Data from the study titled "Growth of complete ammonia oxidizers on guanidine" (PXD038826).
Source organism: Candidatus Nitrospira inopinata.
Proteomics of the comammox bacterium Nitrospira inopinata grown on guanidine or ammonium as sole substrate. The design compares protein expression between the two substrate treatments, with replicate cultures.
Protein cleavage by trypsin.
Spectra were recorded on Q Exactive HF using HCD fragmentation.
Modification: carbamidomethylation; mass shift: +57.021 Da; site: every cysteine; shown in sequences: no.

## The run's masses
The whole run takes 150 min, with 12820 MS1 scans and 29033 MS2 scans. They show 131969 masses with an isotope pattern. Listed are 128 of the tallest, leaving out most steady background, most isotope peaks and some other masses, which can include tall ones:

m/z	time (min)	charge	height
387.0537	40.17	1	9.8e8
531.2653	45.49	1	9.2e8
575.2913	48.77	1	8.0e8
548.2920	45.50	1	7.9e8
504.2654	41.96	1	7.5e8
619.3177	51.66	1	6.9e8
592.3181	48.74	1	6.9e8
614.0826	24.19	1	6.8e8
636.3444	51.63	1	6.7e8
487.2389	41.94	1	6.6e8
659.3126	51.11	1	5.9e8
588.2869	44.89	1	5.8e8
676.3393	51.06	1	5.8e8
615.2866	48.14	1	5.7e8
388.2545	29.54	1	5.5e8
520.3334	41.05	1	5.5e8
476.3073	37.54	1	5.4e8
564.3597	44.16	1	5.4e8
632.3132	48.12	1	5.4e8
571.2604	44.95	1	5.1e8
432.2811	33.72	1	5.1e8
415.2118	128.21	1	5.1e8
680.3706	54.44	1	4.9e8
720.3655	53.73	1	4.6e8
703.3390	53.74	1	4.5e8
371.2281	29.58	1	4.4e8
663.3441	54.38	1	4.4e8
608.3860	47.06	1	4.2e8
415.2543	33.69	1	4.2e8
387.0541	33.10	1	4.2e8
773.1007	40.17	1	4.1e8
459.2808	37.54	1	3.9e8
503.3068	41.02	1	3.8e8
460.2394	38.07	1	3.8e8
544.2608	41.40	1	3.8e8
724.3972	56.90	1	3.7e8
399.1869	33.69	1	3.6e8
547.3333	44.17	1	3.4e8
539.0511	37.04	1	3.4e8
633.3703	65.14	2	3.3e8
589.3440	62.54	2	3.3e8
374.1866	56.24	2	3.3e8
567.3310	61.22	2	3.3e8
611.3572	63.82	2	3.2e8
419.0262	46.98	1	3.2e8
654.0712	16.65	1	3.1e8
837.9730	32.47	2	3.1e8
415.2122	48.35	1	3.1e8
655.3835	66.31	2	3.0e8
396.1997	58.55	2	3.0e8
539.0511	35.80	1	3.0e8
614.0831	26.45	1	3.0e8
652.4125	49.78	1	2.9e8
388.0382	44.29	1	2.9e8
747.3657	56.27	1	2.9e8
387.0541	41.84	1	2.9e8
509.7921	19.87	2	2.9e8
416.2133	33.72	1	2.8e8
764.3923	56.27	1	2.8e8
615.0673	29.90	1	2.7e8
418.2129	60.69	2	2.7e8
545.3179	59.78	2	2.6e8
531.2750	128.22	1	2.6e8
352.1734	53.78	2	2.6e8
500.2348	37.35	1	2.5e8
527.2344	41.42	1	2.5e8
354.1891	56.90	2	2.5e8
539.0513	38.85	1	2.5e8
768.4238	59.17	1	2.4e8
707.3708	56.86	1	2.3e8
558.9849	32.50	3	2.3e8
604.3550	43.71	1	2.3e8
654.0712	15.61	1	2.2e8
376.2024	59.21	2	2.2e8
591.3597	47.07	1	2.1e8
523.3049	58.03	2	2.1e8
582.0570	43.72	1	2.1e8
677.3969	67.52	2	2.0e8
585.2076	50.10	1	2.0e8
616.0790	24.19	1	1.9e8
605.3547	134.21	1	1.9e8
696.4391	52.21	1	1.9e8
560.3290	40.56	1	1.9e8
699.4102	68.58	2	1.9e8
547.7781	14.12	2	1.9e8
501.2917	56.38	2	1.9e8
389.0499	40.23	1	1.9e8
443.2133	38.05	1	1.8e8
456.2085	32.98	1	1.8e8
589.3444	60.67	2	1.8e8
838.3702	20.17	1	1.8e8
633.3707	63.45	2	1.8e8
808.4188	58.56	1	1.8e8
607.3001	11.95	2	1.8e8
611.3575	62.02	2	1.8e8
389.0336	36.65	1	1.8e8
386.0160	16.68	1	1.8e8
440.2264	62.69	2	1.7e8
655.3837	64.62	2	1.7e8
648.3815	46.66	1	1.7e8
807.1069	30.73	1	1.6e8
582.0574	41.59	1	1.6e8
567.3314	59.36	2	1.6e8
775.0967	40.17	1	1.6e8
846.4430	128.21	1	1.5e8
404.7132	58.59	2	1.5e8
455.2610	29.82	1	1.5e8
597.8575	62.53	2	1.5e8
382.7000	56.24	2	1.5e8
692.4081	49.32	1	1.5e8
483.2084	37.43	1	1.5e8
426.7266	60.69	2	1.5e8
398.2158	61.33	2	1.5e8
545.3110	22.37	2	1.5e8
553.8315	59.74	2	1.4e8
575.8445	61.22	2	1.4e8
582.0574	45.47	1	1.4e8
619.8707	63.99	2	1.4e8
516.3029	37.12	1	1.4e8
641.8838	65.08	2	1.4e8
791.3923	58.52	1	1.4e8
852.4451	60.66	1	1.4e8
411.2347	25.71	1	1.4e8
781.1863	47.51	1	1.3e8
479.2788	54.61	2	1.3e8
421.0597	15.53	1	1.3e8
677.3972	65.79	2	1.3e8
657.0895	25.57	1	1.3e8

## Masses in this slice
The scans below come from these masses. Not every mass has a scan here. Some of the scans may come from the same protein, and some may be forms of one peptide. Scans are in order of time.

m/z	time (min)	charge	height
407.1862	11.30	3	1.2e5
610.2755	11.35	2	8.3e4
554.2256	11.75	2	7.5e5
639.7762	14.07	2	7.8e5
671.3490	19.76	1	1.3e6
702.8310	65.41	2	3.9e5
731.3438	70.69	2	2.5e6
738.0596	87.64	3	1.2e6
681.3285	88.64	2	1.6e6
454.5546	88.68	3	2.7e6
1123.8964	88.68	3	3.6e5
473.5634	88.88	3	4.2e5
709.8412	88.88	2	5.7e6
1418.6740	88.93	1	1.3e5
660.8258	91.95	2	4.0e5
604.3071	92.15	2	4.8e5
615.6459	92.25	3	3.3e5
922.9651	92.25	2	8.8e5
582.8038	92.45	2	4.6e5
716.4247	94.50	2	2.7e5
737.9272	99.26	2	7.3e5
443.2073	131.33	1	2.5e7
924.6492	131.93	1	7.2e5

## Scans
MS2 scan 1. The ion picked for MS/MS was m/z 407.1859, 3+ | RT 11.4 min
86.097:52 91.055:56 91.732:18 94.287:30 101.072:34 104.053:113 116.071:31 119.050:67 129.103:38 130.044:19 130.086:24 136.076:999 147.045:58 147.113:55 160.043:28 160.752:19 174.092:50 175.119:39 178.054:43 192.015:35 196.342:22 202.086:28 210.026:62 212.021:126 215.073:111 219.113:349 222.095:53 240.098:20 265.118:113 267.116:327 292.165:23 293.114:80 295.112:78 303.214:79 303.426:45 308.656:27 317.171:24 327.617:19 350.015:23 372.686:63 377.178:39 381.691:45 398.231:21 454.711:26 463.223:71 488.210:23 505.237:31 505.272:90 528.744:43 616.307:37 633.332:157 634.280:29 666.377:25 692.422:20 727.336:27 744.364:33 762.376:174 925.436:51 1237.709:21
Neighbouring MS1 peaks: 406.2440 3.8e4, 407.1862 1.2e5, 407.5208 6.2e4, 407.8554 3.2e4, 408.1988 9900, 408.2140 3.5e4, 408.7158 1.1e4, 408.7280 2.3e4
Putative peptide: YMYEQSDRK
Confidence: 99%
Source protein: Putative Iron(III) dicitrate transport protein FecA (NITINOP_1884, A0A0S4KUJ1, Candidatus Nitrospira)
Assignments:
86.097 52 unknown
91.055 56 unknown
91.732 18 unknown
94.287 30 unknown
101.072 34 imm Q
104.053 113 imm M
116.071 31 unknown
119.050 67 unknown
129.103 38 y1-18
130.044 19 unknown
130.086 24 y1-17
136.076 999 imm Y
147.045 58 unknown
147.113 55 y1
160.043 28 unknown
160.752 19 unknown
174.092 50 unknown
175.119 39 unknown
178.054 43 unknown
192.015 35 unknown
196.342 22 unknown
202.086 28 unknown
210.026 62 unknown
212.021 126 unknown
215.073 111 unknown
219.113 349 unknown
222.095 53 unknown
240.098 20 unknown
265.118 113 int(YE-28)
267.116 327 a2
292.165 23 unknown
293.114 80 int(YE)
295.112 78 b2
303.214 79 y2
303.426 45 unknown
308.656 27 y5-17^2+
317.171 24 y5^2+
327.617 19 unknown
350.015 23 unknown
372.686 63 y6-18^2+
377.178 39 unknown
381.691 45 y6^2+
398.231 21 unknown
454.711 26 y7-17^2+
463.223 71 y7^2+
488.210 23 unknown
505.237 31 unknown
505.272 90 y4
528.744 43 y8^2+
616.307 37 y5-17
633.332 157 y5
634.280 29 unknown
666.377 25 unknown
692.422 20 unknown
727.336 27 unknown
744.364 33 y6-18
762.376 174 y6
925.436 51 y7
1237.709 21 unknown

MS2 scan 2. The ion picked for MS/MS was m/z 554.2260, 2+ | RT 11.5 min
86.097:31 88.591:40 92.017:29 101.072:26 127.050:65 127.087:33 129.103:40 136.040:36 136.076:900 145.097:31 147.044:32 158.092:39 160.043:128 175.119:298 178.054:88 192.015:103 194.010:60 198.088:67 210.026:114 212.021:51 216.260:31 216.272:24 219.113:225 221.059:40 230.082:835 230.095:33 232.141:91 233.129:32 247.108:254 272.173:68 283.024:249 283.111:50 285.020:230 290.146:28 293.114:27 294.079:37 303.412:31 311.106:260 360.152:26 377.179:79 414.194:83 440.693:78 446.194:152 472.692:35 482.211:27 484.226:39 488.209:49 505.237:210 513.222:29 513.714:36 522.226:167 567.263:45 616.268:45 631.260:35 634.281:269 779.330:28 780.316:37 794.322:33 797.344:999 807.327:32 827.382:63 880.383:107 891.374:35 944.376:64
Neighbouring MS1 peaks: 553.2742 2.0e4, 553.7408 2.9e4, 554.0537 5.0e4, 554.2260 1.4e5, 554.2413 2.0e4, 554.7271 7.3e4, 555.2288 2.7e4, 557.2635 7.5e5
Putative peptide: YM(ox)YEQSDR
Confidence: 99%
Source protein: Putative Iron(III) dicitrate transport protein FecA (NITINOP_1884, A0A0S4KUJ1, Candidatus Nitrospira)
Assignments:
86.097 31 unknown
88.591 40 unknown
92.017 29 unknown
101.072 26 imm Q
127.050 65 unknown
127.087 33 unknown
129.103 40 unknown
136.040 36 unknown
136.076 900 imm Y
145.097 31 unknown
147.044 32 unknown
158.092 39 y1-17
160.043 128 unknown
175.119 298 y1
178.054 88 unknown
192.015 103 unknown
194.010 60 unknown
198.088 67 unknown
210.026 114 unknown
212.021 51 unknown
216.260 31 unknown
216.272 24 unknown
219.113 225 unknown
221.059 40 unknown
230.082 835 unknown
230.095 33 unknown
232.141 91 unknown
233.129 32 unknown
247.108 254 b2-64
272.173 68 unknown
283.024 249 unknown
283.111 50 a2
285.020 230 unknown
290.146 28 y2
293.114 27 int(YE)
294.079 37 unknown
303.412 31 unknown
311.106 260 b2
360.152 26 y3-17
377.179 79 y3
414.194 83 unknown
440.693 78 y7-64^2+
446.194 152 unknown
472.692 35 y7^2+
482.211 27 unknown
484.226 39 unknown
488.209 49 y4-17
505.237 210 y4
513.222 29 unknown
513.714 36 unknown
522.226 167 p-64^2+
567.263 45 unknown
616.268 45 y5-18
631.260 35 unknown
634.281 269 y5
779.330 28 y6-18
780.316 37 y6-17
794.322 33 unknown
797.344 999 y6
807.327 32 unknown
827.382 63 unknown
880.383 107 y7-64
891.374 35 unknown
944.376 64 y7

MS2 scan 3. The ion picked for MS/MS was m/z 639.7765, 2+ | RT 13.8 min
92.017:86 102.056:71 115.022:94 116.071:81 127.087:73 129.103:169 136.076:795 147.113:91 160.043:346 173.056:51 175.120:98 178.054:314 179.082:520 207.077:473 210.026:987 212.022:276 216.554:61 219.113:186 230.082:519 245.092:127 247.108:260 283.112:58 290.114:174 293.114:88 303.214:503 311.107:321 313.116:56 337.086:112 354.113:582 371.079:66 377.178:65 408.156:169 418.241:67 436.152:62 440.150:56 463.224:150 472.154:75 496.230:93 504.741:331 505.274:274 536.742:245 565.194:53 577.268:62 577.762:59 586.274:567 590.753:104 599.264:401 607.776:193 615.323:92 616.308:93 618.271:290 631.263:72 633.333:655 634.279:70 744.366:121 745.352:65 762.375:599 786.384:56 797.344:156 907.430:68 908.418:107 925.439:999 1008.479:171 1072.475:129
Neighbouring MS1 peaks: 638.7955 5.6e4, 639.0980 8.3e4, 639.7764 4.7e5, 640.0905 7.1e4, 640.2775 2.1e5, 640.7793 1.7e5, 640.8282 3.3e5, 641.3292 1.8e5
Relative to scan 1, this peptide measures about 59.00 Da heavier. The peaks in common include scan 1's y1, y2, y4, y5, y6, y7 and y7^2+. Moved by the same mass: that scan's b2 to 354.113.
Putative peptide: (carb)-YM(ox)YEQSDRK
Confidence: 85%
Alternatives: anything else (15%)
Source protein: Putative Iron(III) dicitrate transport protein FecA (NITINOP_1884, A0A0S4KUJ1, Candidatus Nitrospira)
Assignments:
92.017 86 unknown
102.056 71 imm E
115.022 94 unknown
116.071 81 unknown
127.087 73 unknown
129.103 169 y1-18
136.076 795 imm Y
147.113 91 y1
160.043 346 unknown
173.056 51 unknown
175.120 98 unknown
178.054 314 unknown
179.082 520 a1
207.077 473 b1
210.026 987 unknown
212.022 276 unknown
216.554 61 unknown
219.113 186 unknown
230.082 519 unknown
245.092 127 unknown
247.108 260 unknown
283.112 58 int(M(ox)Y-28)
290.114 174 b2-64
293.114 88 int(YE)
303.214 503 y2
311.107 321 int(M(ox)Y)
313.116 56 unknown
337.086 112 unknown
354.113 582 b2
371.079 66 unknown
377.178 65 unknown
408.156 169 unknown
418.241 67 y3
436.152 62 unknown
440.150 56 int(M(ox)YE)
463.224 150 y7^2+
472.154 75 unknown
496.230 93 unknown
504.741 331 y8-64^2+
505.274 274 y4
536.742 245 y8^2+
565.194 53 unknown
577.268 62 unknown
577.762 59 unknown
586.274 567 unknown
590.753 104 unknown
599.264 401 unknown
607.776 193 p-64^2+
615.323 92 y5-18
616.308 93 y5-17
618.271 290 unknown
631.263 72 p-17^2+
633.333 655 y5
634.279 70 unknown
744.366 121 y6-18
745.352 65 y6-17
762.375 599 y6
786.384 56 unknown
797.344 156 unknown
907.430 68 y7-18
908.418 107 y7-17
925.439 999 y7
1008.479 171 y8-64
1072.475 129 y8

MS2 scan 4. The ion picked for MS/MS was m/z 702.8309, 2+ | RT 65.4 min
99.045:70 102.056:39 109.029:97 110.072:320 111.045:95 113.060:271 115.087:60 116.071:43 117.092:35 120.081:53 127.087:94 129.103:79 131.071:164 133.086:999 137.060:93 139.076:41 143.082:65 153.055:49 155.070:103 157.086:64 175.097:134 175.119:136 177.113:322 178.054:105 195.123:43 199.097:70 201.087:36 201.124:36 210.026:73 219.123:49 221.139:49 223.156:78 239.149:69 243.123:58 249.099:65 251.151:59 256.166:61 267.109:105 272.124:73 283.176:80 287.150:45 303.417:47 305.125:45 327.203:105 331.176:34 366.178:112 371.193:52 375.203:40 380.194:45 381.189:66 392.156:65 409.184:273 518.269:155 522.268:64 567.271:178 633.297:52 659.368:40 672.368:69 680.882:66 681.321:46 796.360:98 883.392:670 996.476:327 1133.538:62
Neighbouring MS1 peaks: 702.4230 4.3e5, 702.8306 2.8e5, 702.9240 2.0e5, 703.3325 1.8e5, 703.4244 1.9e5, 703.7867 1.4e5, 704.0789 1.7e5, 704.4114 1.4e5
Putative peptide: (carb)-VEHISYDQTNR
Confidence: 85%
Alternatives: anything else (15%)
Source protein: Putative Iron(III) dicitrate transport protein FecA (NITINOP_1884, A0A0S4KUJ1, Candidatus Nitrospira)
Assignments:
99.045 70 unknown
102.056 39 imm E
109.029 97 unknown
110.072 320 imm H
111.045 95 unknown
113.060 271 unknown
115.087 60 a1
116.071 43 unknown
117.092 35 unknown
120.081 53 unknown
127.087 94 unknown
129.103 79 unknown
131.071 164 unknown
133.086 999 unknown
137.060 93 unknown
139.076 41 unknown
143.082 65 b1
153.055 49 unknown
155.070 103 unknown
157.086 64 unknown
175.097 134 unknown
175.119 136 y1
177.113 322 unknown
178.054 105 unknown
195.123 43 unknown
199.097 70 unknown
201.087 36 unknown
201.124 36 unknown
210.026 73 unknown
219.123 49 unknown
221.139 49 unknown
223.156 78 unknown
239.149 69 unknown
243.123 58 unknown
249.099 65 unknown
251.151 59 unknown
256.166 61 unknown
267.109 105 unknown
272.124 73 b2
283.176 80 unknown
287.150 45 unknown
303.417 47 unknown
305.125 45 unknown
327.203 105 unknown
331.176 34 unknown
366.178 112 unknown
371.193 52 unknown
375.203 40 unknown
380.194 45 int(EHI)
381.189 66 a3
392.156 65 unknown
409.184 273 b3
518.269 155 y4
522.268 64 b4
567.271 178 y9^2+
633.297 52 y5
659.368 40 unknown
672.368 69 unknown
680.882 66 unknown
681.321 46 unknown
796.360 98 y6
883.392 670 y7
996.476 327 y8
1133.538 62 y9

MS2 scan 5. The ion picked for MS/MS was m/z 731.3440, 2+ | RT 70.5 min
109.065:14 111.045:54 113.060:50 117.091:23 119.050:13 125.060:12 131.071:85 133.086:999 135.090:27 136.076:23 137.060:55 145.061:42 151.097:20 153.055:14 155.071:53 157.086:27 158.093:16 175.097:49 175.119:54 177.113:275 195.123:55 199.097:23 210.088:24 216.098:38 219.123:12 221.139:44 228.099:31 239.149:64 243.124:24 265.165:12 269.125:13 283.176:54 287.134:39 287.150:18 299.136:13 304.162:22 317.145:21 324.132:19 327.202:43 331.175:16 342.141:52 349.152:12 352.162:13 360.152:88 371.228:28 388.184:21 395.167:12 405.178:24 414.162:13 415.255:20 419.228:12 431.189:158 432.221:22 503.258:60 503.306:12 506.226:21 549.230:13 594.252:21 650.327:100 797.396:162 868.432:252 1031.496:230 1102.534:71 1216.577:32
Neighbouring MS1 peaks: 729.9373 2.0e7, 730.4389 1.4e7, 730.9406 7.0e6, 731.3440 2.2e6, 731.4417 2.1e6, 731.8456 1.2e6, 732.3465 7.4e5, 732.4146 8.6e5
Putative peptide: (carb)-TTNAYAFFAQER
Confidence: 90%
Source protein: Putative Iron(III) dicitrate transport protein FecA (NITINOP_1884, A0A0S4KUJ1, Candidatus Nitrospira)
Assignments:
109.065 14 unknown
111.045 54 unknown
113.060 50 unknown
117.091 23 unknown
119.050 13 unknown
125.060 12 unknown
131.071 85 unknown
133.086 999 unknown
135.090 27 unknown
136.076 23 imm Y
137.060 55 unknown
145.061 42 b1
151.097 20 unknown
153.055 14 unknown
155.071 53 unknown
157.086 27 unknown
158.093 16 y1-17
175.097 49 unknown
175.119 54 y1
177.113 275 unknown
195.123 55 unknown
199.097 23 unknown
210.088 24 unknown
216.098 38 unknown
219.123 12 unknown
221.139 44 unknown
228.099 31 b2-18
239.149 64 unknown
243.124 24 unknown
265.165 12 unknown
269.125 13 unknown
283.176 54 unknown
287.134 39 y2-17
287.150 18 unknown
299.136 13 unknown
304.162 22 y2
317.145 21 unknown
324.132 19 unknown
327.202 43 unknown
331.175 16 unknown
342.141 52 b3-18
349.152 12 int(NAY)
352.162 13 unknown
360.152 88 b3
371.228 28 unknown
388.184 21 unknown
395.167 12 unknown
405.178 24 unknown
414.162 13 b4-17
415.255 20 unknown
419.228 12 unknown
431.189 158 b4
432.221 22 y3
503.258 60 y4
503.306 12 unknown
506.226 21 unknown
549.230 13 unknown
594.252 21 b5
650.327 100 y5
797.396 162 y6
868.432 252 y7
1031.496 230 y8
1102.534 71 y9
1216.577 32 y10

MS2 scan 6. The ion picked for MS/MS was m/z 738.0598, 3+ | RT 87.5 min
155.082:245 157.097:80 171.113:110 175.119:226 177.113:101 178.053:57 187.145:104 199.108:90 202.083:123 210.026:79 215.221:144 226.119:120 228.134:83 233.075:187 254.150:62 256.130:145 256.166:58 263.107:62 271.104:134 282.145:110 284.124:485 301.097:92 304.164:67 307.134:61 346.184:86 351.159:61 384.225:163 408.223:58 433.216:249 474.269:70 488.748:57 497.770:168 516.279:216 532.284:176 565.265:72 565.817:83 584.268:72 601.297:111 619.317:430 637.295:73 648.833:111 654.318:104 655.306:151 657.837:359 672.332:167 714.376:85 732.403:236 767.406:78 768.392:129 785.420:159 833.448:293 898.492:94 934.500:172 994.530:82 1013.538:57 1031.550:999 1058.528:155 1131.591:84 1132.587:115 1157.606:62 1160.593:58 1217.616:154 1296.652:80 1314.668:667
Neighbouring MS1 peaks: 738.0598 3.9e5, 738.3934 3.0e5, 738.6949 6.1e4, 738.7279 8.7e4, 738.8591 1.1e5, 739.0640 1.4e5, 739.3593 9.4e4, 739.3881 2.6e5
Putative peptide: NSSLGAAALLPGEPTTLSVSGNR
Confidence: 99%
Source protein: Putative Iron(III) dicitrate transport protein FecA (NITINOP_1884, A0A0S4KUJ1, Candidatus Nitrospira)
Assignments:
155.082 245 int(PG)
157.097 80 unknown
171.113 110 int(LG)
175.119 226 y1
177.113 101 unknown
178.053 57 unknown
187.145 104 unknown
199.108 90 int(PT)
202.083 123 b2
210.026 79 unknown
215.221 144 unknown
226.119 120 unknown
228.134 83 unknown
233.075 187 unknown
254.150 62 unknown
256.130 145 unknown
256.166 58 int(AAL)
263.107 62 unknown
271.104 134 b3-18
282.145 110 unknown
284.124 485 int(PGE)
301.097 92 unknown
304.164 67 unknown
307.134 61 unknown
346.184 86 y3
351.159 61 unknown
384.225 163 unknown
408.223 58 y8-18^2+
433.216 249 y4
474.269 70 unknown
488.748 57 unknown
497.770 168 unknown
516.279 216 y10^2+
532.284 176 y5
565.265 72 unknown
565.817 83 unknown
584.268 72 b7-17
601.297 111 b7
619.317 430 y6
637.295 73 unknown
648.833 111 y13-18^2+
654.318 104 b8-18
655.306 151 b8-17
657.837 359 y13^2+
672.332 167 b8
714.376 85 y14^2+
732.403 236 y7
767.406 78 b9-18
768.392 129 b9-17
785.420 159 b9
833.448 293 y8
898.492 94 unknown
934.500 172 y9
994.530 82 unknown
1013.538 57 y10-18
1031.550 999 y10
1058.528 155 unknown
1131.591 84 unknown
1132.587 115 unknown
1157.606 62 unknown
1160.593 58 y11
1217.616 154 y12
1296.652 80 y13-18
1314.668 667 y13

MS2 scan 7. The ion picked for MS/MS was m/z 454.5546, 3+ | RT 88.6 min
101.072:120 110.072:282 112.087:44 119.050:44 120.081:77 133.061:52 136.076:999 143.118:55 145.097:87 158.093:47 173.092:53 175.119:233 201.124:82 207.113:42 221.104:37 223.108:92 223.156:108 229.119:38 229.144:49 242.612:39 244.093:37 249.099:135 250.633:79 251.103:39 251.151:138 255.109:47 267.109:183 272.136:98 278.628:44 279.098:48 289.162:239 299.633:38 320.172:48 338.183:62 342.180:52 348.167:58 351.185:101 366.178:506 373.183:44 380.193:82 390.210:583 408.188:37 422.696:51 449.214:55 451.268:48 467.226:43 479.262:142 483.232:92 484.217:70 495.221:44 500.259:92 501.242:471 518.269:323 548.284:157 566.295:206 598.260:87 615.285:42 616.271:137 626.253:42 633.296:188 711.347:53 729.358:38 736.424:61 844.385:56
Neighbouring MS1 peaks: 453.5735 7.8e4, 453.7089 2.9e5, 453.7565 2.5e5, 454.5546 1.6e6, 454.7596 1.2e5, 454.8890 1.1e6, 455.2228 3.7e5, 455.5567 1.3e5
Relative to scan 4, the neutral mass is about 43.01 Da lighter. Recurring here: that scan's y1, y4 and y5. Shifted by that mass: that scan's b2 to 229.119, b3 to 366.178, b4 to 479.262.
Putative peptide: VEHISYDQTNR
Confidence: 99%
Source protein: Putative Iron(III) dicitrate transport protein FecA (NITINOP_1884, A0A0S4KUJ1, Candidatus Nitrospira)
Assignments:
101.072 120 imm Q
110.072 282 imm H
112.087 44 imm R-17
119.050 44 unknown
120.081 77 unknown
133.061 52 unknown
136.076 999 imm Y
143.118 55 unknown
145.097 87 unknown
158.093 47 y1-17
173.092 53 unknown
175.119 233 y1
201.124 82 a2
207.113 42 unknown
221.104 37 unknown
223.108 92 int(SY-28)
223.156 108 int(HI-28)
229.119 38 b2
229.144 49 unknown
242.612 39 unknown
244.093 37 int(DQ)
249.099 135 int(EH-18)
250.633 79 y4-18^2+
251.103 39 int(SY)
251.151 138 int(HI)
255.109 47 unknown
267.109 183 int(EH)
272.136 98 y2-17
278.628 44 unknown
279.098 48 int(YD)
289.162 239 y2
299.633 38 unknown
320.172 48 unknown
338.183 62 a3
342.180 52 unknown
348.167 58 b3-18
351.185 101 unknown
366.178 506 b3
373.183 44 y3-17
380.193 82 int(EHI)
390.210 583 y3
408.188 37 unknown
422.696 51 b7^2+
449.214 55 unknown
451.268 48 a4
467.226 43 int(EHIS)
479.262 142 b4
483.232 92 unknown
484.217 70 unknown
495.221 44 unknown
500.259 92 y4-18
501.242 471 y4-17
518.269 323 y4
548.284 157 b5-18
566.295 206 b5
598.260 87 unknown
615.285 42 y5-18
616.271 137 y5-17
626.253 42 unknown
633.296 188 y5
711.347 53 b6-18
729.358 38 b6
736.424 61 unknown
844.385 56 b7

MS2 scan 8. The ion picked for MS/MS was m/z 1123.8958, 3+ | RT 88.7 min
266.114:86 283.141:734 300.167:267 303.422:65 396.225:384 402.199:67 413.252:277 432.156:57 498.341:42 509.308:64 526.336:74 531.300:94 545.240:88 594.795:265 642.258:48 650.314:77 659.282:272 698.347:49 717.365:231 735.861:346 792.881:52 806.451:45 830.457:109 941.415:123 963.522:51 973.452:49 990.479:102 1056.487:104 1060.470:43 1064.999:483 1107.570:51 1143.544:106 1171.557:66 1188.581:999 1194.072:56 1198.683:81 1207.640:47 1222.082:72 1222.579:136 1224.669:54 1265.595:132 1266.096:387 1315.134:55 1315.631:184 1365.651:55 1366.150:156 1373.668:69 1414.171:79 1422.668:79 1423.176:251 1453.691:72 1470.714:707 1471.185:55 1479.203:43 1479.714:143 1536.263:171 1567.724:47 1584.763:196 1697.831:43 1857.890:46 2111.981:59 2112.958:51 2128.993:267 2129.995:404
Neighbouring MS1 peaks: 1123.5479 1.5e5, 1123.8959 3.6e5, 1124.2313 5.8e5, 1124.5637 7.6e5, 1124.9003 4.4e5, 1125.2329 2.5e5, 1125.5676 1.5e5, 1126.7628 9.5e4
Putative peptide: (carb)-KQLLNTVSGTGVPSSCINPGQPTCLGENNKR
Confidence: 45%
Alternatives: K(carb)QLLNTVSGTGVPSSCINPGQPTCLGENNKR (45%)
Source protein: Putative Iron(III) dicitrate transport protein FecA (NITINOP_1884, A0A0S4KUJ1, Candidatus Nitrospira)
Assignments for the first candidate:
266.114 86 unknown
283.141 734 b2-17
300.167 267 b2
303.422 65 unknown
396.225 384 b3-17
402.199 67 int(NTVS)
413.252 277 b3
432.156 57 int(PSSC)
498.341 42 a4
509.308 64 b4-17
526.336 74 b4
531.300 94 y4
545.240 88 int(PSSCI)
594.795 265 y10^2+
642.258 48 unknown
650.314 77 y11-17^2+
659.282 272 int(PSSCIN)
698.347 49 unknown
717.365 231 y6
735.861 346 y13^2+
792.881 52 y14^2+
806.451 45 unknown
830.457 109 y7
941.415 123 unknown
963.522 51 unknown
973.452 49 y8-17
990.479 102 y8
1056.487 104 y19-17^2+
1060.470 43 unknown
1064.999 483 y19^2+
1107.570 51 unknown
1143.544 106 unknown
1171.557 66 y10-17
1188.581 999 y10
1194.072 56 unknown
1198.683 81 unknown
1207.640 47 unknown
1222.082 72 y23^2+
1222.579 136 y23^2+ iso1
1224.669 54 b12-17
1265.595 132 y24^2+
1266.096 387 y24^2+ iso1
1315.134 55 y25^2+
1315.631 184 unknown
1365.651 55 y26^2+
1366.150 156 y26^2+ iso1
1373.668 69 y12
1414.171 79 y27-17^2+
1422.668 79 y27^2+
1423.176 251 y27^2+ iso1
1453.691 72 y13-17
1470.714 707 y13
1471.185 55 unknown
1479.203 43 unknown
1479.714 143 unknown
1536.263 171 unknown
1567.724 47 y14-17
1584.763 196 y14
1697.831 43 y15
1857.890 46 unknown
2111.981 59 y19-17
2112.958 51 unknown
2128.993 267 y19
2129.995 404 y19 iso1

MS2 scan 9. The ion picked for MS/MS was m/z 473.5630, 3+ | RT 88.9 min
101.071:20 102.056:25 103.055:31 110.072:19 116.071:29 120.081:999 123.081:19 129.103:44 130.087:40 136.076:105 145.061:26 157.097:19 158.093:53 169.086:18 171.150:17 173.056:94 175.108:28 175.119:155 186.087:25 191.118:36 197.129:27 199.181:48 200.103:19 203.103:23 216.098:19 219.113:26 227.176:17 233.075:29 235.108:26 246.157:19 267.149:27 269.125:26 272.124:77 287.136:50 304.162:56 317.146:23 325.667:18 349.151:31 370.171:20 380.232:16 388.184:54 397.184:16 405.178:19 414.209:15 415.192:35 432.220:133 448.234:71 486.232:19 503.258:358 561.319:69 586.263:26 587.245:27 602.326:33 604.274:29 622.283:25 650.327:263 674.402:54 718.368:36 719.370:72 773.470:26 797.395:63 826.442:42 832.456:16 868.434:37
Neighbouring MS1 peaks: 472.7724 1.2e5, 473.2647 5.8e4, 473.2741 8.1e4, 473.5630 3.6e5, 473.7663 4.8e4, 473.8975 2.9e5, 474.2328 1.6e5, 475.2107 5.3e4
Compared with scan 5, this peptide measures about 43.01 Da lighter. The peaks in common include that scan's y1, y2, y3, y4, y5, y6 and y7. Shifted by that mass: that scan's b3 to 317.146, b4 to 388.184.
Putative peptide: TTNAYAFFAQER
Confidence: 99%
Source protein: Putative Iron(III) dicitrate transport protein FecA (NITINOP_1884, A0A0S4KUJ1, Candidatus Nitrospira)
Assignments:
101.071 20 imm Q
102.056 25 imm E
103.055 31 unknown
110.072 19 unknown
116.071 29 unknown
120.081 999 imm F
123.081 19 unknown
129.103 44 unknown
130.087 40 unknown
136.076 105 imm Y
145.061 26 unknown
157.097 19 unknown
158.093 53 y1-17
169.086 18 unknown
171.150 17 unknown
173.056 94 unknown
175.108 28 a2
175.119 155 y1
186.087 25 int(NA)
191.118 36 int(AF-28)
197.129 27 unknown
199.181 48 unknown
200.103 19 int(AQ)
203.103 23 b2
216.098 19 int(TN)
219.113 26 int(AF)
227.176 17 unknown
233.075 29 unknown
235.108 26 int(AY)
246.157 19 unknown
267.149 27 unknown
269.125 26 unknown
272.124 77 unknown
287.136 50 y2-17
304.162 56 y2
317.146 23 b3
325.667 18 y5^2+
349.151 31 int(NAY)
370.171 20 b4-18
380.232 16 unknown
388.184 54 b4
397.184 16 unknown
405.178 19 unknown
414.209 15 y3-18
415.192 35 y3-17
432.220 133 y3
448.234 71 unknown
486.232 19 y4-17
503.258 358 y4
561.319 69 unknown
586.263 26 unknown
587.245 27 unknown
602.326 33 unknown
604.274 29 b6-18
622.283 25 b6
650.327 263 y5
674.402 54 unknown
718.368 36 unknown
719.370 72 unknown
773.470 26 unknown
797.395 63 y6
826.442 42 unknown
832.456 16 unknown
868.434 37 y7

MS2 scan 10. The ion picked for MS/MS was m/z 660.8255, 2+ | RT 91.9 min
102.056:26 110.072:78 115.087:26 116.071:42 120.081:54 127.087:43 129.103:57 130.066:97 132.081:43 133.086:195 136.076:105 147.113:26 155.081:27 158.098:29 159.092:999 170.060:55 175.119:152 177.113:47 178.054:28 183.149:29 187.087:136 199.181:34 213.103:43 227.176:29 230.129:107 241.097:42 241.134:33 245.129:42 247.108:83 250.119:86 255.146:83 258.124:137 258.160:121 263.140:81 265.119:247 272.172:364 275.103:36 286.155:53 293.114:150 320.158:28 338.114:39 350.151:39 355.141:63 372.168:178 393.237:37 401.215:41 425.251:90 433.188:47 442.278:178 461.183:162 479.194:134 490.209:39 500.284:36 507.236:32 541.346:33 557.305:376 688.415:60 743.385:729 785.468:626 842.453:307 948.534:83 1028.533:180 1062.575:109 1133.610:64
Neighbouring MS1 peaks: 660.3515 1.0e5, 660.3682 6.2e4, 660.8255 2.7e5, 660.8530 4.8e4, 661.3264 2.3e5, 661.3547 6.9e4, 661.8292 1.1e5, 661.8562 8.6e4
Putative peptide: EYWVWGVEPR
Confidence: 99%
Source protein: Putative Iron(III) dicitrate transport protein FecA (NITINOP_1884, A0A0S4KUJ1, Candidatus Nitrospira)
Assignments:
102.056 26 a1
110.072 78 unknown
115.087 26 unknown
116.071 42 unknown
120.081 54 unknown
127.087 43 unknown
129.103 57 unknown
130.066 97 unknown
132.081 43 unknown
133.086 195 unknown
136.076 105 imm Y
147.113 26 unknown
155.081 27 unknown
158.098 29 unknown
159.092 999 imm W
170.060 55 unknown
175.119 152 y1
177.113 47 unknown
178.054 28 unknown
183.149 29 unknown
187.087 136 unknown
199.181 34 unknown
213.103 43 unknown
227.176 29 unknown
230.129 107 unknown
241.097 42 unknown
241.134 33 unknown
245.129 42 unknown
247.108 83 unknown
250.119 86 unknown
255.146 83 y2-17
258.124 137 unknown
258.160 121 int(WV-28)
263.140 81 unknown
265.119 247 a2
272.172 364 y2
275.103 36 b2-18
286.155 53 int(WV)
293.114 150 b2
320.158 28 unknown
338.114 39 unknown
350.151 39 int(YW)
355.141 63 unknown
372.168 178 unknown
393.237 37 unknown
401.215 41 y3
425.251 90 unknown
433.188 47 unknown
442.278 178 unknown
461.183 162 b3-18
479.194 134 b3
490.209 39 unknown
500.284 36 y4
507.236 32 unknown
541.346 33 unknown
557.305 376 y5
688.415 60 unknown
743.385 729 y6
785.468 626 unknown
842.453 307 y7
948.534 83 unknown
1028.533 180 y8
1062.575 109 unknown
1133.610 64 unknown

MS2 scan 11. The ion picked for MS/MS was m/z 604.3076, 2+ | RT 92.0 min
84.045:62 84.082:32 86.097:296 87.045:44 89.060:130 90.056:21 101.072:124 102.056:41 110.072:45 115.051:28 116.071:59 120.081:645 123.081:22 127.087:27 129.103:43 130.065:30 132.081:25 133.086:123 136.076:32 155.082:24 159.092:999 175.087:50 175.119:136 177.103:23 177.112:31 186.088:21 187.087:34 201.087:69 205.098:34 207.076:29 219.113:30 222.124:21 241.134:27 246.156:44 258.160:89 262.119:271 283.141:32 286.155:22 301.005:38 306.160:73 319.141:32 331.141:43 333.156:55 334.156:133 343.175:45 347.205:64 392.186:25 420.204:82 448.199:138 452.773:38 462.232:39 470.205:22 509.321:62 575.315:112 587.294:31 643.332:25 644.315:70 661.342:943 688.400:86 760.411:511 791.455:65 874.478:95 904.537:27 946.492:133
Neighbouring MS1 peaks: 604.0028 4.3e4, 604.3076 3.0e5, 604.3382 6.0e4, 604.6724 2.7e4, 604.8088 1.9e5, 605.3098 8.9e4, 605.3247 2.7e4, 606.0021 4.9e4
Putative peptide: (carb)-AFWVGPFNAR
Confidence: 85%
Alternatives: anything else (15%)
Source protein: Putative Iron(III) dicitrate transport protein FecA (NITINOP_1884, A0A0S4KUJ1, Candidatus Nitrospira)
Assignments:
84.045 62 unknown
84.082 32 unknown
86.097 296 unknown
87.045 44 unknown
89.060 130 unknown
90.056 21 unknown
101.072 124 unknown
102.056 41 unknown
110.072 45 unknown
115.051 28 b1
116.071 59 unknown
120.081 645 imm F
123.081 22 unknown
127.087 27 int(GP-28)
129.103 43 unknown
130.065 30 unknown
132.081 25 unknown
133.086 123 unknown
136.076 32 unknown
155.082 24 int(GP)
159.092 999 imm W
175.087 50 unknown
175.119 136 y1
177.103 23 unknown
177.112 31 unknown
186.088 21 int(NA)
187.087 34 unknown
201.087 69 unknown
205.098 34 unknown
207.076 29 unknown
219.113 30 unknown
222.124 21 unknown
241.134 27 unknown
246.156 44 y2
258.160 89 int(WV-28)
262.119 271 b2
283.141 32 unknown
286.155 22 int(WV)
301.005 38 unknown
306.160 73 int(FW-28)
319.141 32 unknown
331.141 43 unknown
333.156 55 int(FNA)
334.156 133 int(FW)
343.175 45 y3-17
347.205 64 unknown
392.186 25 unknown
420.204 82 a3
448.199 138 b3
452.773 38 unknown
462.232 39 unknown
470.205 22 unknown
509.321 62 unknown
575.315 112 unknown
587.294 31 y5-17
643.332 25 unknown
644.315 70 y6-17
661.342 943 y6
688.400 86 unknown
760.411 511 y7
791.455 65 unknown
874.478 95 unknown
904.537 27 unknown
946.492 133 y8

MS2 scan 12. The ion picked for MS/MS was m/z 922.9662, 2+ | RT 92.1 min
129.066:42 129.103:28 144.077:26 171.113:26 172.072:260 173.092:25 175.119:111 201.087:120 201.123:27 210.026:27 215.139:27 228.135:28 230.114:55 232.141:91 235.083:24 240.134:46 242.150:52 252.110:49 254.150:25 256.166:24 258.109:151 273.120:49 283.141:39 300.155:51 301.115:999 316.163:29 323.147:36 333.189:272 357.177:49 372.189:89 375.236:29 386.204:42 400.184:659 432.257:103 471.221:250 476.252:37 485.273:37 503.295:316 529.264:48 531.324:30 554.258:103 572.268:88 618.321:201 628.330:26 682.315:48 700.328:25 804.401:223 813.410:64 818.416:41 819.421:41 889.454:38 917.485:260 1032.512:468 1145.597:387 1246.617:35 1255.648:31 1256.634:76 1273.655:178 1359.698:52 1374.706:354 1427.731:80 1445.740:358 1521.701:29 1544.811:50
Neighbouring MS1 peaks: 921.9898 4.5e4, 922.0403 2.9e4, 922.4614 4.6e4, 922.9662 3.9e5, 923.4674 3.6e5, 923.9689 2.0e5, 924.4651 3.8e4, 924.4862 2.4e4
Putative peptide: (carb)-GAEVATQIDLWDAVTGR
Confidence: 85%
Alternatives: anything else (15%)
Source protein: Putative Iron(III) dicitrate transport protein FecA (NITINOP_1884, A0A0S4KUJ1, Candidatus Nitrospira)
Assignments:
129.066 42 unknown
129.103 28 unknown
144.077 26 a2
171.113 26 int(VA)
172.072 260 b2
173.092 25 int(AT)
175.119 111 y1
201.087 120 int(AE)
201.123 27 int(VT)
210.026 27 unknown
215.139 27 unknown
228.135 28 unknown
230.114 55 int(TQ)
232.141 91 y2
235.083 24 unknown
240.134 46 unknown
242.150 52 int(QI)
252.110 49 unknown
254.150 25 unknown
256.166 24 unknown
258.109 151 unknown
273.120 49 a3
283.141 39 unknown
300.155 51 int(AEV)
301.115 999 b3
316.163 29 y3-17
323.147 36 unknown
333.189 272 y3
357.177 49 int(QID)
372.189 89 a4
375.236 29 unknown
386.204 42 unknown
400.184 659 b4
432.257 103 y4
471.221 250 b5
476.252 37 unknown
485.273 37 unknown
503.295 316 y5
529.264 48 unknown
531.324 30 unknown
554.258 103 b6-18
572.268 88 b6
618.321 201 y6
628.330 26 y11-18^2+
682.315 48 b7-18
700.328 25 b7
804.401 223 y7
813.410 64 b8
818.416 41 unknown
819.421 41 unknown
889.454 38 unknown
917.485 260 y8
1032.512 468 y9
1145.597 387 y10
1246.617 35 unknown
1255.648 31 y11-18
1256.634 76 y11-17
1273.655 178 y11
1359.698 52 unknown
1374.706 354 y12
1427.731 80 y13-18
1445.740 358 y13
1521.701 29 unknown
1544.811 50 y14

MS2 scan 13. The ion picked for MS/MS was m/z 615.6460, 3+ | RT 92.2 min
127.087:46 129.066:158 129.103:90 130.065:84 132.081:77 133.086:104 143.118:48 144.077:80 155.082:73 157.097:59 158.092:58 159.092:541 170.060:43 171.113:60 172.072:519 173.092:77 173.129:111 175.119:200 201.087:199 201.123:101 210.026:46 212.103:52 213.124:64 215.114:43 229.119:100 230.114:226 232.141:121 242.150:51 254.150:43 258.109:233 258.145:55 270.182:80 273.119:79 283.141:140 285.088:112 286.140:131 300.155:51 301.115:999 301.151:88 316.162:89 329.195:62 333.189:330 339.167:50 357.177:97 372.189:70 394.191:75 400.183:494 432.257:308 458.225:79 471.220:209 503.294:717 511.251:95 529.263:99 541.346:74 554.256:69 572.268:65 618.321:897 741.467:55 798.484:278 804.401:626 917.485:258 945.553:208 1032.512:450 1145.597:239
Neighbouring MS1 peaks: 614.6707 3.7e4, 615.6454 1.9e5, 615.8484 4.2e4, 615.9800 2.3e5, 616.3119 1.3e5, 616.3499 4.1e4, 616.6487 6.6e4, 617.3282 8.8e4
The same neutral mass as scan 12, at another charge and at about the same time. Shared peaks include scan 12's y3, y4, y5, y6, y7, y8, y9 and y10.
Putative peptide: (carb)-GAEVATQIDLWDAVTGR
Confidence: 90%
Source protein: Putative Iron(III) dicitrate transport protein FecA (NITINOP_1884, A0A0S4KUJ1, Candidatus Nitrospira)
Assignments:
127.087 46 unknown
129.066 158 unknown
129.103 90 unknown
130.065 84 unknown
132.081 77 unknown
133.086 104 unknown
143.118 48 int(VA-28)
144.077 80 a2
155.082 73 int(AT-18)
157.097 59 unknown
158.092 58 y1-17
159.092 541 imm W
170.060 43 unknown
171.113 60 int(VA)
172.072 519 b2
173.092 77 int(AT)
173.129 111 int(VT-28)
175.119 200 y1
201.087 199 int(AE)
201.123 101 int(VT)
210.026 46 unknown
212.103 52 int(TQ-18)
213.124 64 unknown
215.114 43 y2-17
229.119 100 int(EV)
230.114 226 int(TQ)
232.141 121 y2
242.150 51 int(QI)
254.150 43 unknown
258.109 233 unknown
258.145 55 int(VTG)
270.182 80 unknown
273.119 79 a3
283.141 140 unknown
285.088 112 unknown
286.140 131 int(DAV)
300.155 51 int(AEV)
301.115 999 b3
301.151 88 y6-17^2+
316.162 89 y3-17
329.195 62 unknown
333.189 330 y3
339.167 50 unknown
357.177 97 int(QID)
372.189 70 a4
394.191 75 y7-17^2+
400.183 494 b4
432.257 308 y4
458.225 79 int(TQID)
471.220 209 b5
503.294 717 y5
511.251 95 unknown
529.263 99 unknown
541.346 74 unknown
554.256 69 b6-18
572.268 65 b6
618.321 897 y6
741.467 55 unknown
798.484 278 unknown
804.401 626 y7
917.485 258 y8
945.553 208 unknown
1032.512 450 y9
1145.597 239 y10

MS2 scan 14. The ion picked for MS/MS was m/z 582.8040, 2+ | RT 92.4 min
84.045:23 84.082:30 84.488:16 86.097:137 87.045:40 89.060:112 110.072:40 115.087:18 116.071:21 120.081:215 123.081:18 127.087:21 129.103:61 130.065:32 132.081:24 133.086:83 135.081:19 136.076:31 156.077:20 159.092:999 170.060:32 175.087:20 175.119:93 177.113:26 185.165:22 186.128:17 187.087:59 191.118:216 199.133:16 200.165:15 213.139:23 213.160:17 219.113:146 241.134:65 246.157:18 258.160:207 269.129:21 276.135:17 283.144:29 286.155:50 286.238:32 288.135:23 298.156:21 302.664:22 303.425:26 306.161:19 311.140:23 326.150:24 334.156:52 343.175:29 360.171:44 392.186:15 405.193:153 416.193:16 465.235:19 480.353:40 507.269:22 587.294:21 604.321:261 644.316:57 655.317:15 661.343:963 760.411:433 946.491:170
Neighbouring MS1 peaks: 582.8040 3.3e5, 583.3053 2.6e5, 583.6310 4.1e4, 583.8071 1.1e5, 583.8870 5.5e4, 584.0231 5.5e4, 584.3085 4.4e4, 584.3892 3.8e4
Relative to scan 11, this peptide measures about 43.01 Da lighter. Shared peaks include scan 11's y1, y2, y6, y7 and y8. Shifted by that mass: that scan's b2 to 219.113, b3 to 405.193.
Putative peptide: AFWVGPFNAR
Confidence: 99%
Source protein: Putative Iron(III) dicitrate transport protein FecA (NITINOP_1884, A0A0S4KUJ1, Candidatus Nitrospira)
Assignments:
84.045 23 unknown
84.082 30 unknown
84.488 16 unknown
86.097 137 unknown
87.045 40 unknown
89.060 112 unknown
110.072 40 unknown
115.087 18 unknown
116.071 21 unknown
120.081 215 imm F
123.081 18 unknown
127.087 21 unknown
129.103 61 unknown
130.065 32 unknown
132.081 24 unknown
133.086 83 unknown
135.081 19 unknown
136.076 31 unknown
156.077 20 unknown
159.092 999 imm W
170.060 32 unknown
175.087 20 unknown
175.119 93 y1
177.113 26 unknown
185.165 22 unknown
186.128 17 unknown
187.087 59 unknown
191.118 216 a2
199.133 16 unknown
200.165 15 unknown
213.139 23 unknown
213.160 17 unknown
219.113 146 b2
241.134 65 unknown
246.157 18 y2
258.160 207 int(WV-28)
269.129 21 unknown
276.135 17 unknown
283.144 29 unknown
286.155 50 int(WV)
286.238 32 unknown
288.135 23 unknown
298.156 21 unknown
302.664 22 y5^2+
303.425 26 unknown
306.161 19 int(FW-28)
311.140 23 unknown
326.150 24 unknown
334.156 52 int(FW)
343.175 29 y3-17
360.171 44 unknown
392.186 15 unknown
405.193 153 b3
416.193 16 int(GPFN)
465.235 19 y8-17^2+
480.353 40 unknown
507.269 22 y4
587.294 21 y5-17
604.321 261 y5
644.316 57 y6-17
655.317 15 unknown
661.343 963 y6
760.411 433 y7
946.491 170 y8

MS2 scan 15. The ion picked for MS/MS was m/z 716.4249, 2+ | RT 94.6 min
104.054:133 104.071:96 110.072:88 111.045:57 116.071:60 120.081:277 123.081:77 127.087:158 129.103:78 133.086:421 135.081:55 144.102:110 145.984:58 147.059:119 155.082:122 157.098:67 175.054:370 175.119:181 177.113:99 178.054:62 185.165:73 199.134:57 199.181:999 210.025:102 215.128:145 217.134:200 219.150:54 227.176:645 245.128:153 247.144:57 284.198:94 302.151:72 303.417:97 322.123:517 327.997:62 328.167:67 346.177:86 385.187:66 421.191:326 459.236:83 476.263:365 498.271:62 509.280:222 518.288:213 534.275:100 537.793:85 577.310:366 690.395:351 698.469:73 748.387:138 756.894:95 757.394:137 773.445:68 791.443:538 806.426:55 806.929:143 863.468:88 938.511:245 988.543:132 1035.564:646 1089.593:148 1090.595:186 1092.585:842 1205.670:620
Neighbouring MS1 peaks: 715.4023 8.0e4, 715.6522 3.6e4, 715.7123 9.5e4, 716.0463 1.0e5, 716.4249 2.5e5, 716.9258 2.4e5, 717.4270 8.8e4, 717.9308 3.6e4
Putative peptide: LILGPFTLTPGFR
Confidence: 99%
Source protein: Putative Iron(III) dicitrate transport protein FecA (NITINOP_1884, A0A0S4KUJ1, Candidatus Nitrospira)
Assignments:
104.054 133 unknown
104.071 96 unknown
110.072 88 unknown
111.045 57 unknown
116.071 60 unknown
120.081 277 imm F
123.081 77 unknown
127.087 158 int(GP-28)
129.103 78 unknown
133.086 421 unknown
135.081 55 unknown
144.102 110 unknown
145.984 58 unknown
147.059 119 unknown
155.082 122 int(GP)
157.098 67 unknown
175.054 370 unknown
175.119 181 y1
177.113 99 unknown
178.054 62 unknown
185.165 73 unknown
199.134 57 unknown
199.181 999 a2
210.025 102 unknown
215.128 145 unknown
217.134 200 int(PF-28)
219.150 54 unknown
227.176 645 b2
245.128 153 int(PF)
247.144 57 unknown
284.198 94 int(ILG)
302.151 72 int(GPF)
303.417 97 unknown
322.123 517 unknown
327.997 62 unknown
328.167 67 int(PFT-18)
346.177 86 int(PFT)
385.187 66 unknown
421.191 326 unknown
459.236 83 y4-17
476.263 365 y4
498.271 62 unknown
509.280 222 y9-18^2+
518.288 213 y9^2+
534.275 100 unknown
537.793 85 y10-18^2+
577.310 366 y5
690.395 351 y6
698.469 73 unknown
748.387 138 unknown
756.894 95 unknown
757.394 137 unknown
773.445 68 unknown
791.443 538 y7
806.426 55 unknown
806.929 143 unknown
863.468 88 unknown
938.511 245 y8
988.543 132 unknown
1035.564 646 y9
1089.593 148 unknown
1090.595 186 unknown
1092.585 842 y10
1205.670 620 y11

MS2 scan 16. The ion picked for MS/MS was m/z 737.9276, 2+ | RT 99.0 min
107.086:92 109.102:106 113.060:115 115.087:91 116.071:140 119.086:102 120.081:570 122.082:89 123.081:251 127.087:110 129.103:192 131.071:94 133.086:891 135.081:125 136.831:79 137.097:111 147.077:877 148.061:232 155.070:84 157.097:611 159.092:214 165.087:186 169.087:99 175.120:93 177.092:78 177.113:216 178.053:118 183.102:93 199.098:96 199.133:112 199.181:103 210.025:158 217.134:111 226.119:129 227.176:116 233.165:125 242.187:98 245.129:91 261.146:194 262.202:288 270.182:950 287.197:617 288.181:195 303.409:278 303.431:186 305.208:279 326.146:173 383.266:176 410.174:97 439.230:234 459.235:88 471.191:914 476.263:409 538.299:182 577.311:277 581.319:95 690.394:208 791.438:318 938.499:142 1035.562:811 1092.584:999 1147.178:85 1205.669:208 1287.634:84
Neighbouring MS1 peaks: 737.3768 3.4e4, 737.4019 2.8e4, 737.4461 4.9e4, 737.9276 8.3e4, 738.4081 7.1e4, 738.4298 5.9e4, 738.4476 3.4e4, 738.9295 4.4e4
Against scan 15, the neutral mass is about 43.01 Da heavier. Shared peaks include that scan's y1, y4, y5, y6, y7, y9, y10 and y11. Shifted by that mass: scan 15's b2 to 270.182.
Putative peptide: (carb)-LILGPFTLTPGFR
Confidence: 90%
Source protein: Putative Iron(III) dicitrate transport protein FecA (NITINOP_1884, A0A0S4KUJ1, Candidatus Nitrospira)
Assignments:
107.086 92 unknown
109.102 106 unknown
113.060 115 unknown
115.087 91 unknown
116.071 140 unknown
119.086 102 unknown
120.081 570 imm F
122.082 89 unknown
123.081 251 unknown
127.087 110 unknown
129.103 192 a1
131.071 94 unknown
133.086 891 unknown
135.081 125 unknown
136.831 79 unknown
137.097 111 unknown
147.077 877 unknown
148.061 232 unknown
155.070 84 unknown
157.097 611 b1
159.092 214 unknown
165.087 186 unknown
169.087 99 unknown
175.120 93 y1
177.092 78 unknown
177.113 216 unknown
178.053 118 unknown
183.102 93 unknown
199.098 96 unknown
199.133 112 unknown
199.181 103 unknown
210.025 158 unknown
217.134 111 unknown
226.119 129 unknown
227.176 116 unknown
233.165 125 unknown
242.187 98 a2
245.129 91 unknown
261.146 194 unknown
262.202 288 unknown
270.182 950 b2
287.197 617 unknown
288.181 195 unknown
303.409 278 unknown
303.431 186 unknown
305.208 279 unknown
326.146 173 unknown
383.266 176 b3
410.174 97 unknown
439.230 234 unknown
459.235 88 y4-17
471.191 914 unknown
476.263 409 y4
538.299 182 unknown
577.311 277 y5
581.319 95 unknown
690.394 208 y6
791.438 318 y7
938.499 142 unknown
1035.562 811 y9
1092.584 999 y10
1147.178 85 unknown
1205.669 208 y11
1287.634 84 unknown

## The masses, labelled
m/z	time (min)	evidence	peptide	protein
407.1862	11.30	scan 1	YMYEQSDRK	Putative Iron(III) dicitrate transport protein FecA (A0A0S4KUJ1)
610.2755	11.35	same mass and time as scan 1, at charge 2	YMYEQSDRK	Putative Iron(III) dicitrate transport protein FecA (A0A0S4KUJ1)
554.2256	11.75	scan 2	YM(ox)YEQSDR	Putative Iron(III) dicitrate transport protein FecA (A0A0S4KUJ1)
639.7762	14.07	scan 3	(carb)-YM(ox)YEQSDRK	Putative Iron(III) dicitrate transport protein FecA (A0A0S4KUJ1)
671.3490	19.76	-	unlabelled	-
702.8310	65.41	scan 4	(carb)-VEHISYDQTNR	Putative Iron(III) dicitrate transport protein FecA (A0A0S4KUJ1)
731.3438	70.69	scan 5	(carb)-TTNAYAFFAQER	Putative Iron(III) dicitrate transport protein FecA (A0A0S4KUJ1)
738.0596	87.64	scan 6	NSSLGAAALLPGEPTTLSVSGNR	Putative Iron(III) dicitrate transport protein FecA (A0A0S4KUJ1)
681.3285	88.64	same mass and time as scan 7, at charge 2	VEHISYDQTNR	Putative Iron(III) dicitrate transport protein FecA (A0A0S4KUJ1)
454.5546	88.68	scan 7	VEHISYDQTNR	Putative Iron(III) dicitrate transport protein FecA (A0A0S4KUJ1)
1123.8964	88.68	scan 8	(carb)-KQLLNTVSGTGVPSSCINPGQPTCLGENNKR (site uncertain)	Putative Iron(III) dicitrate transport protein FecA (A0A0S4KUJ1)
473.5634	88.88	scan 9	TTNAYAFFAQER	Putative Iron(III) dicitrate transport protein FecA (A0A0S4KUJ1)
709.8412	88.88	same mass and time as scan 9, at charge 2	TTNAYAFFAQER	Putative Iron(III) dicitrate transport protein FecA (A0A0S4KUJ1)
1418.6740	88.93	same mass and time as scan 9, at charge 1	TTNAYAFFAQER	Putative Iron(III) dicitrate transport protein FecA (A0A0S4KUJ1)
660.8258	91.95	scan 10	EYWVWGVEPR	Putative Iron(III) dicitrate transport protein FecA (A0A0S4KUJ1)
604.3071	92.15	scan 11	(carb)-AFWVGPFNAR	Putative Iron(III) dicitrate transport protein FecA (A0A0S4KUJ1)
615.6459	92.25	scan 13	(carb)-GAEVATQIDLWDAVTGR	Putative Iron(III) dicitrate transport protein FecA (A0A0S4KUJ1)
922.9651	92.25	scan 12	(carb)-GAEVATQIDLWDAVTGR	Putative Iron(III) dicitrate transport protein FecA (A0A0S4KUJ1)
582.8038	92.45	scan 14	AFWVGPFNAR	Putative Iron(III) dicitrate transport protein FecA (A0A0S4KUJ1)
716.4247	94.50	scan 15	LILGPFTLTPGFR	Putative Iron(III) dicitrate transport protein FecA (A0A0S4KUJ1)
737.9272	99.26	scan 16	(carb)-LILGPFTLTPGFR	Putative Iron(III) dicitrate transport protein FecA (A0A0S4KUJ1)
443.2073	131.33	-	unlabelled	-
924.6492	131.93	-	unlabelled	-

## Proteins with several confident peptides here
- Scans 1, 2, 3, 4, 5, 6, 7, 8, 9, 10, 11, 12, 13, 14, 15 and 16: 10 peptides of Putative Iron(III) dicitrate transport protein FecA (NITINOP_1884, A0A0S4KUJ1, Candidatus Nitrospira). These scans cover residues 391-400, 422-496, 614-630, 655-677 and 696-705 of its 790 residues.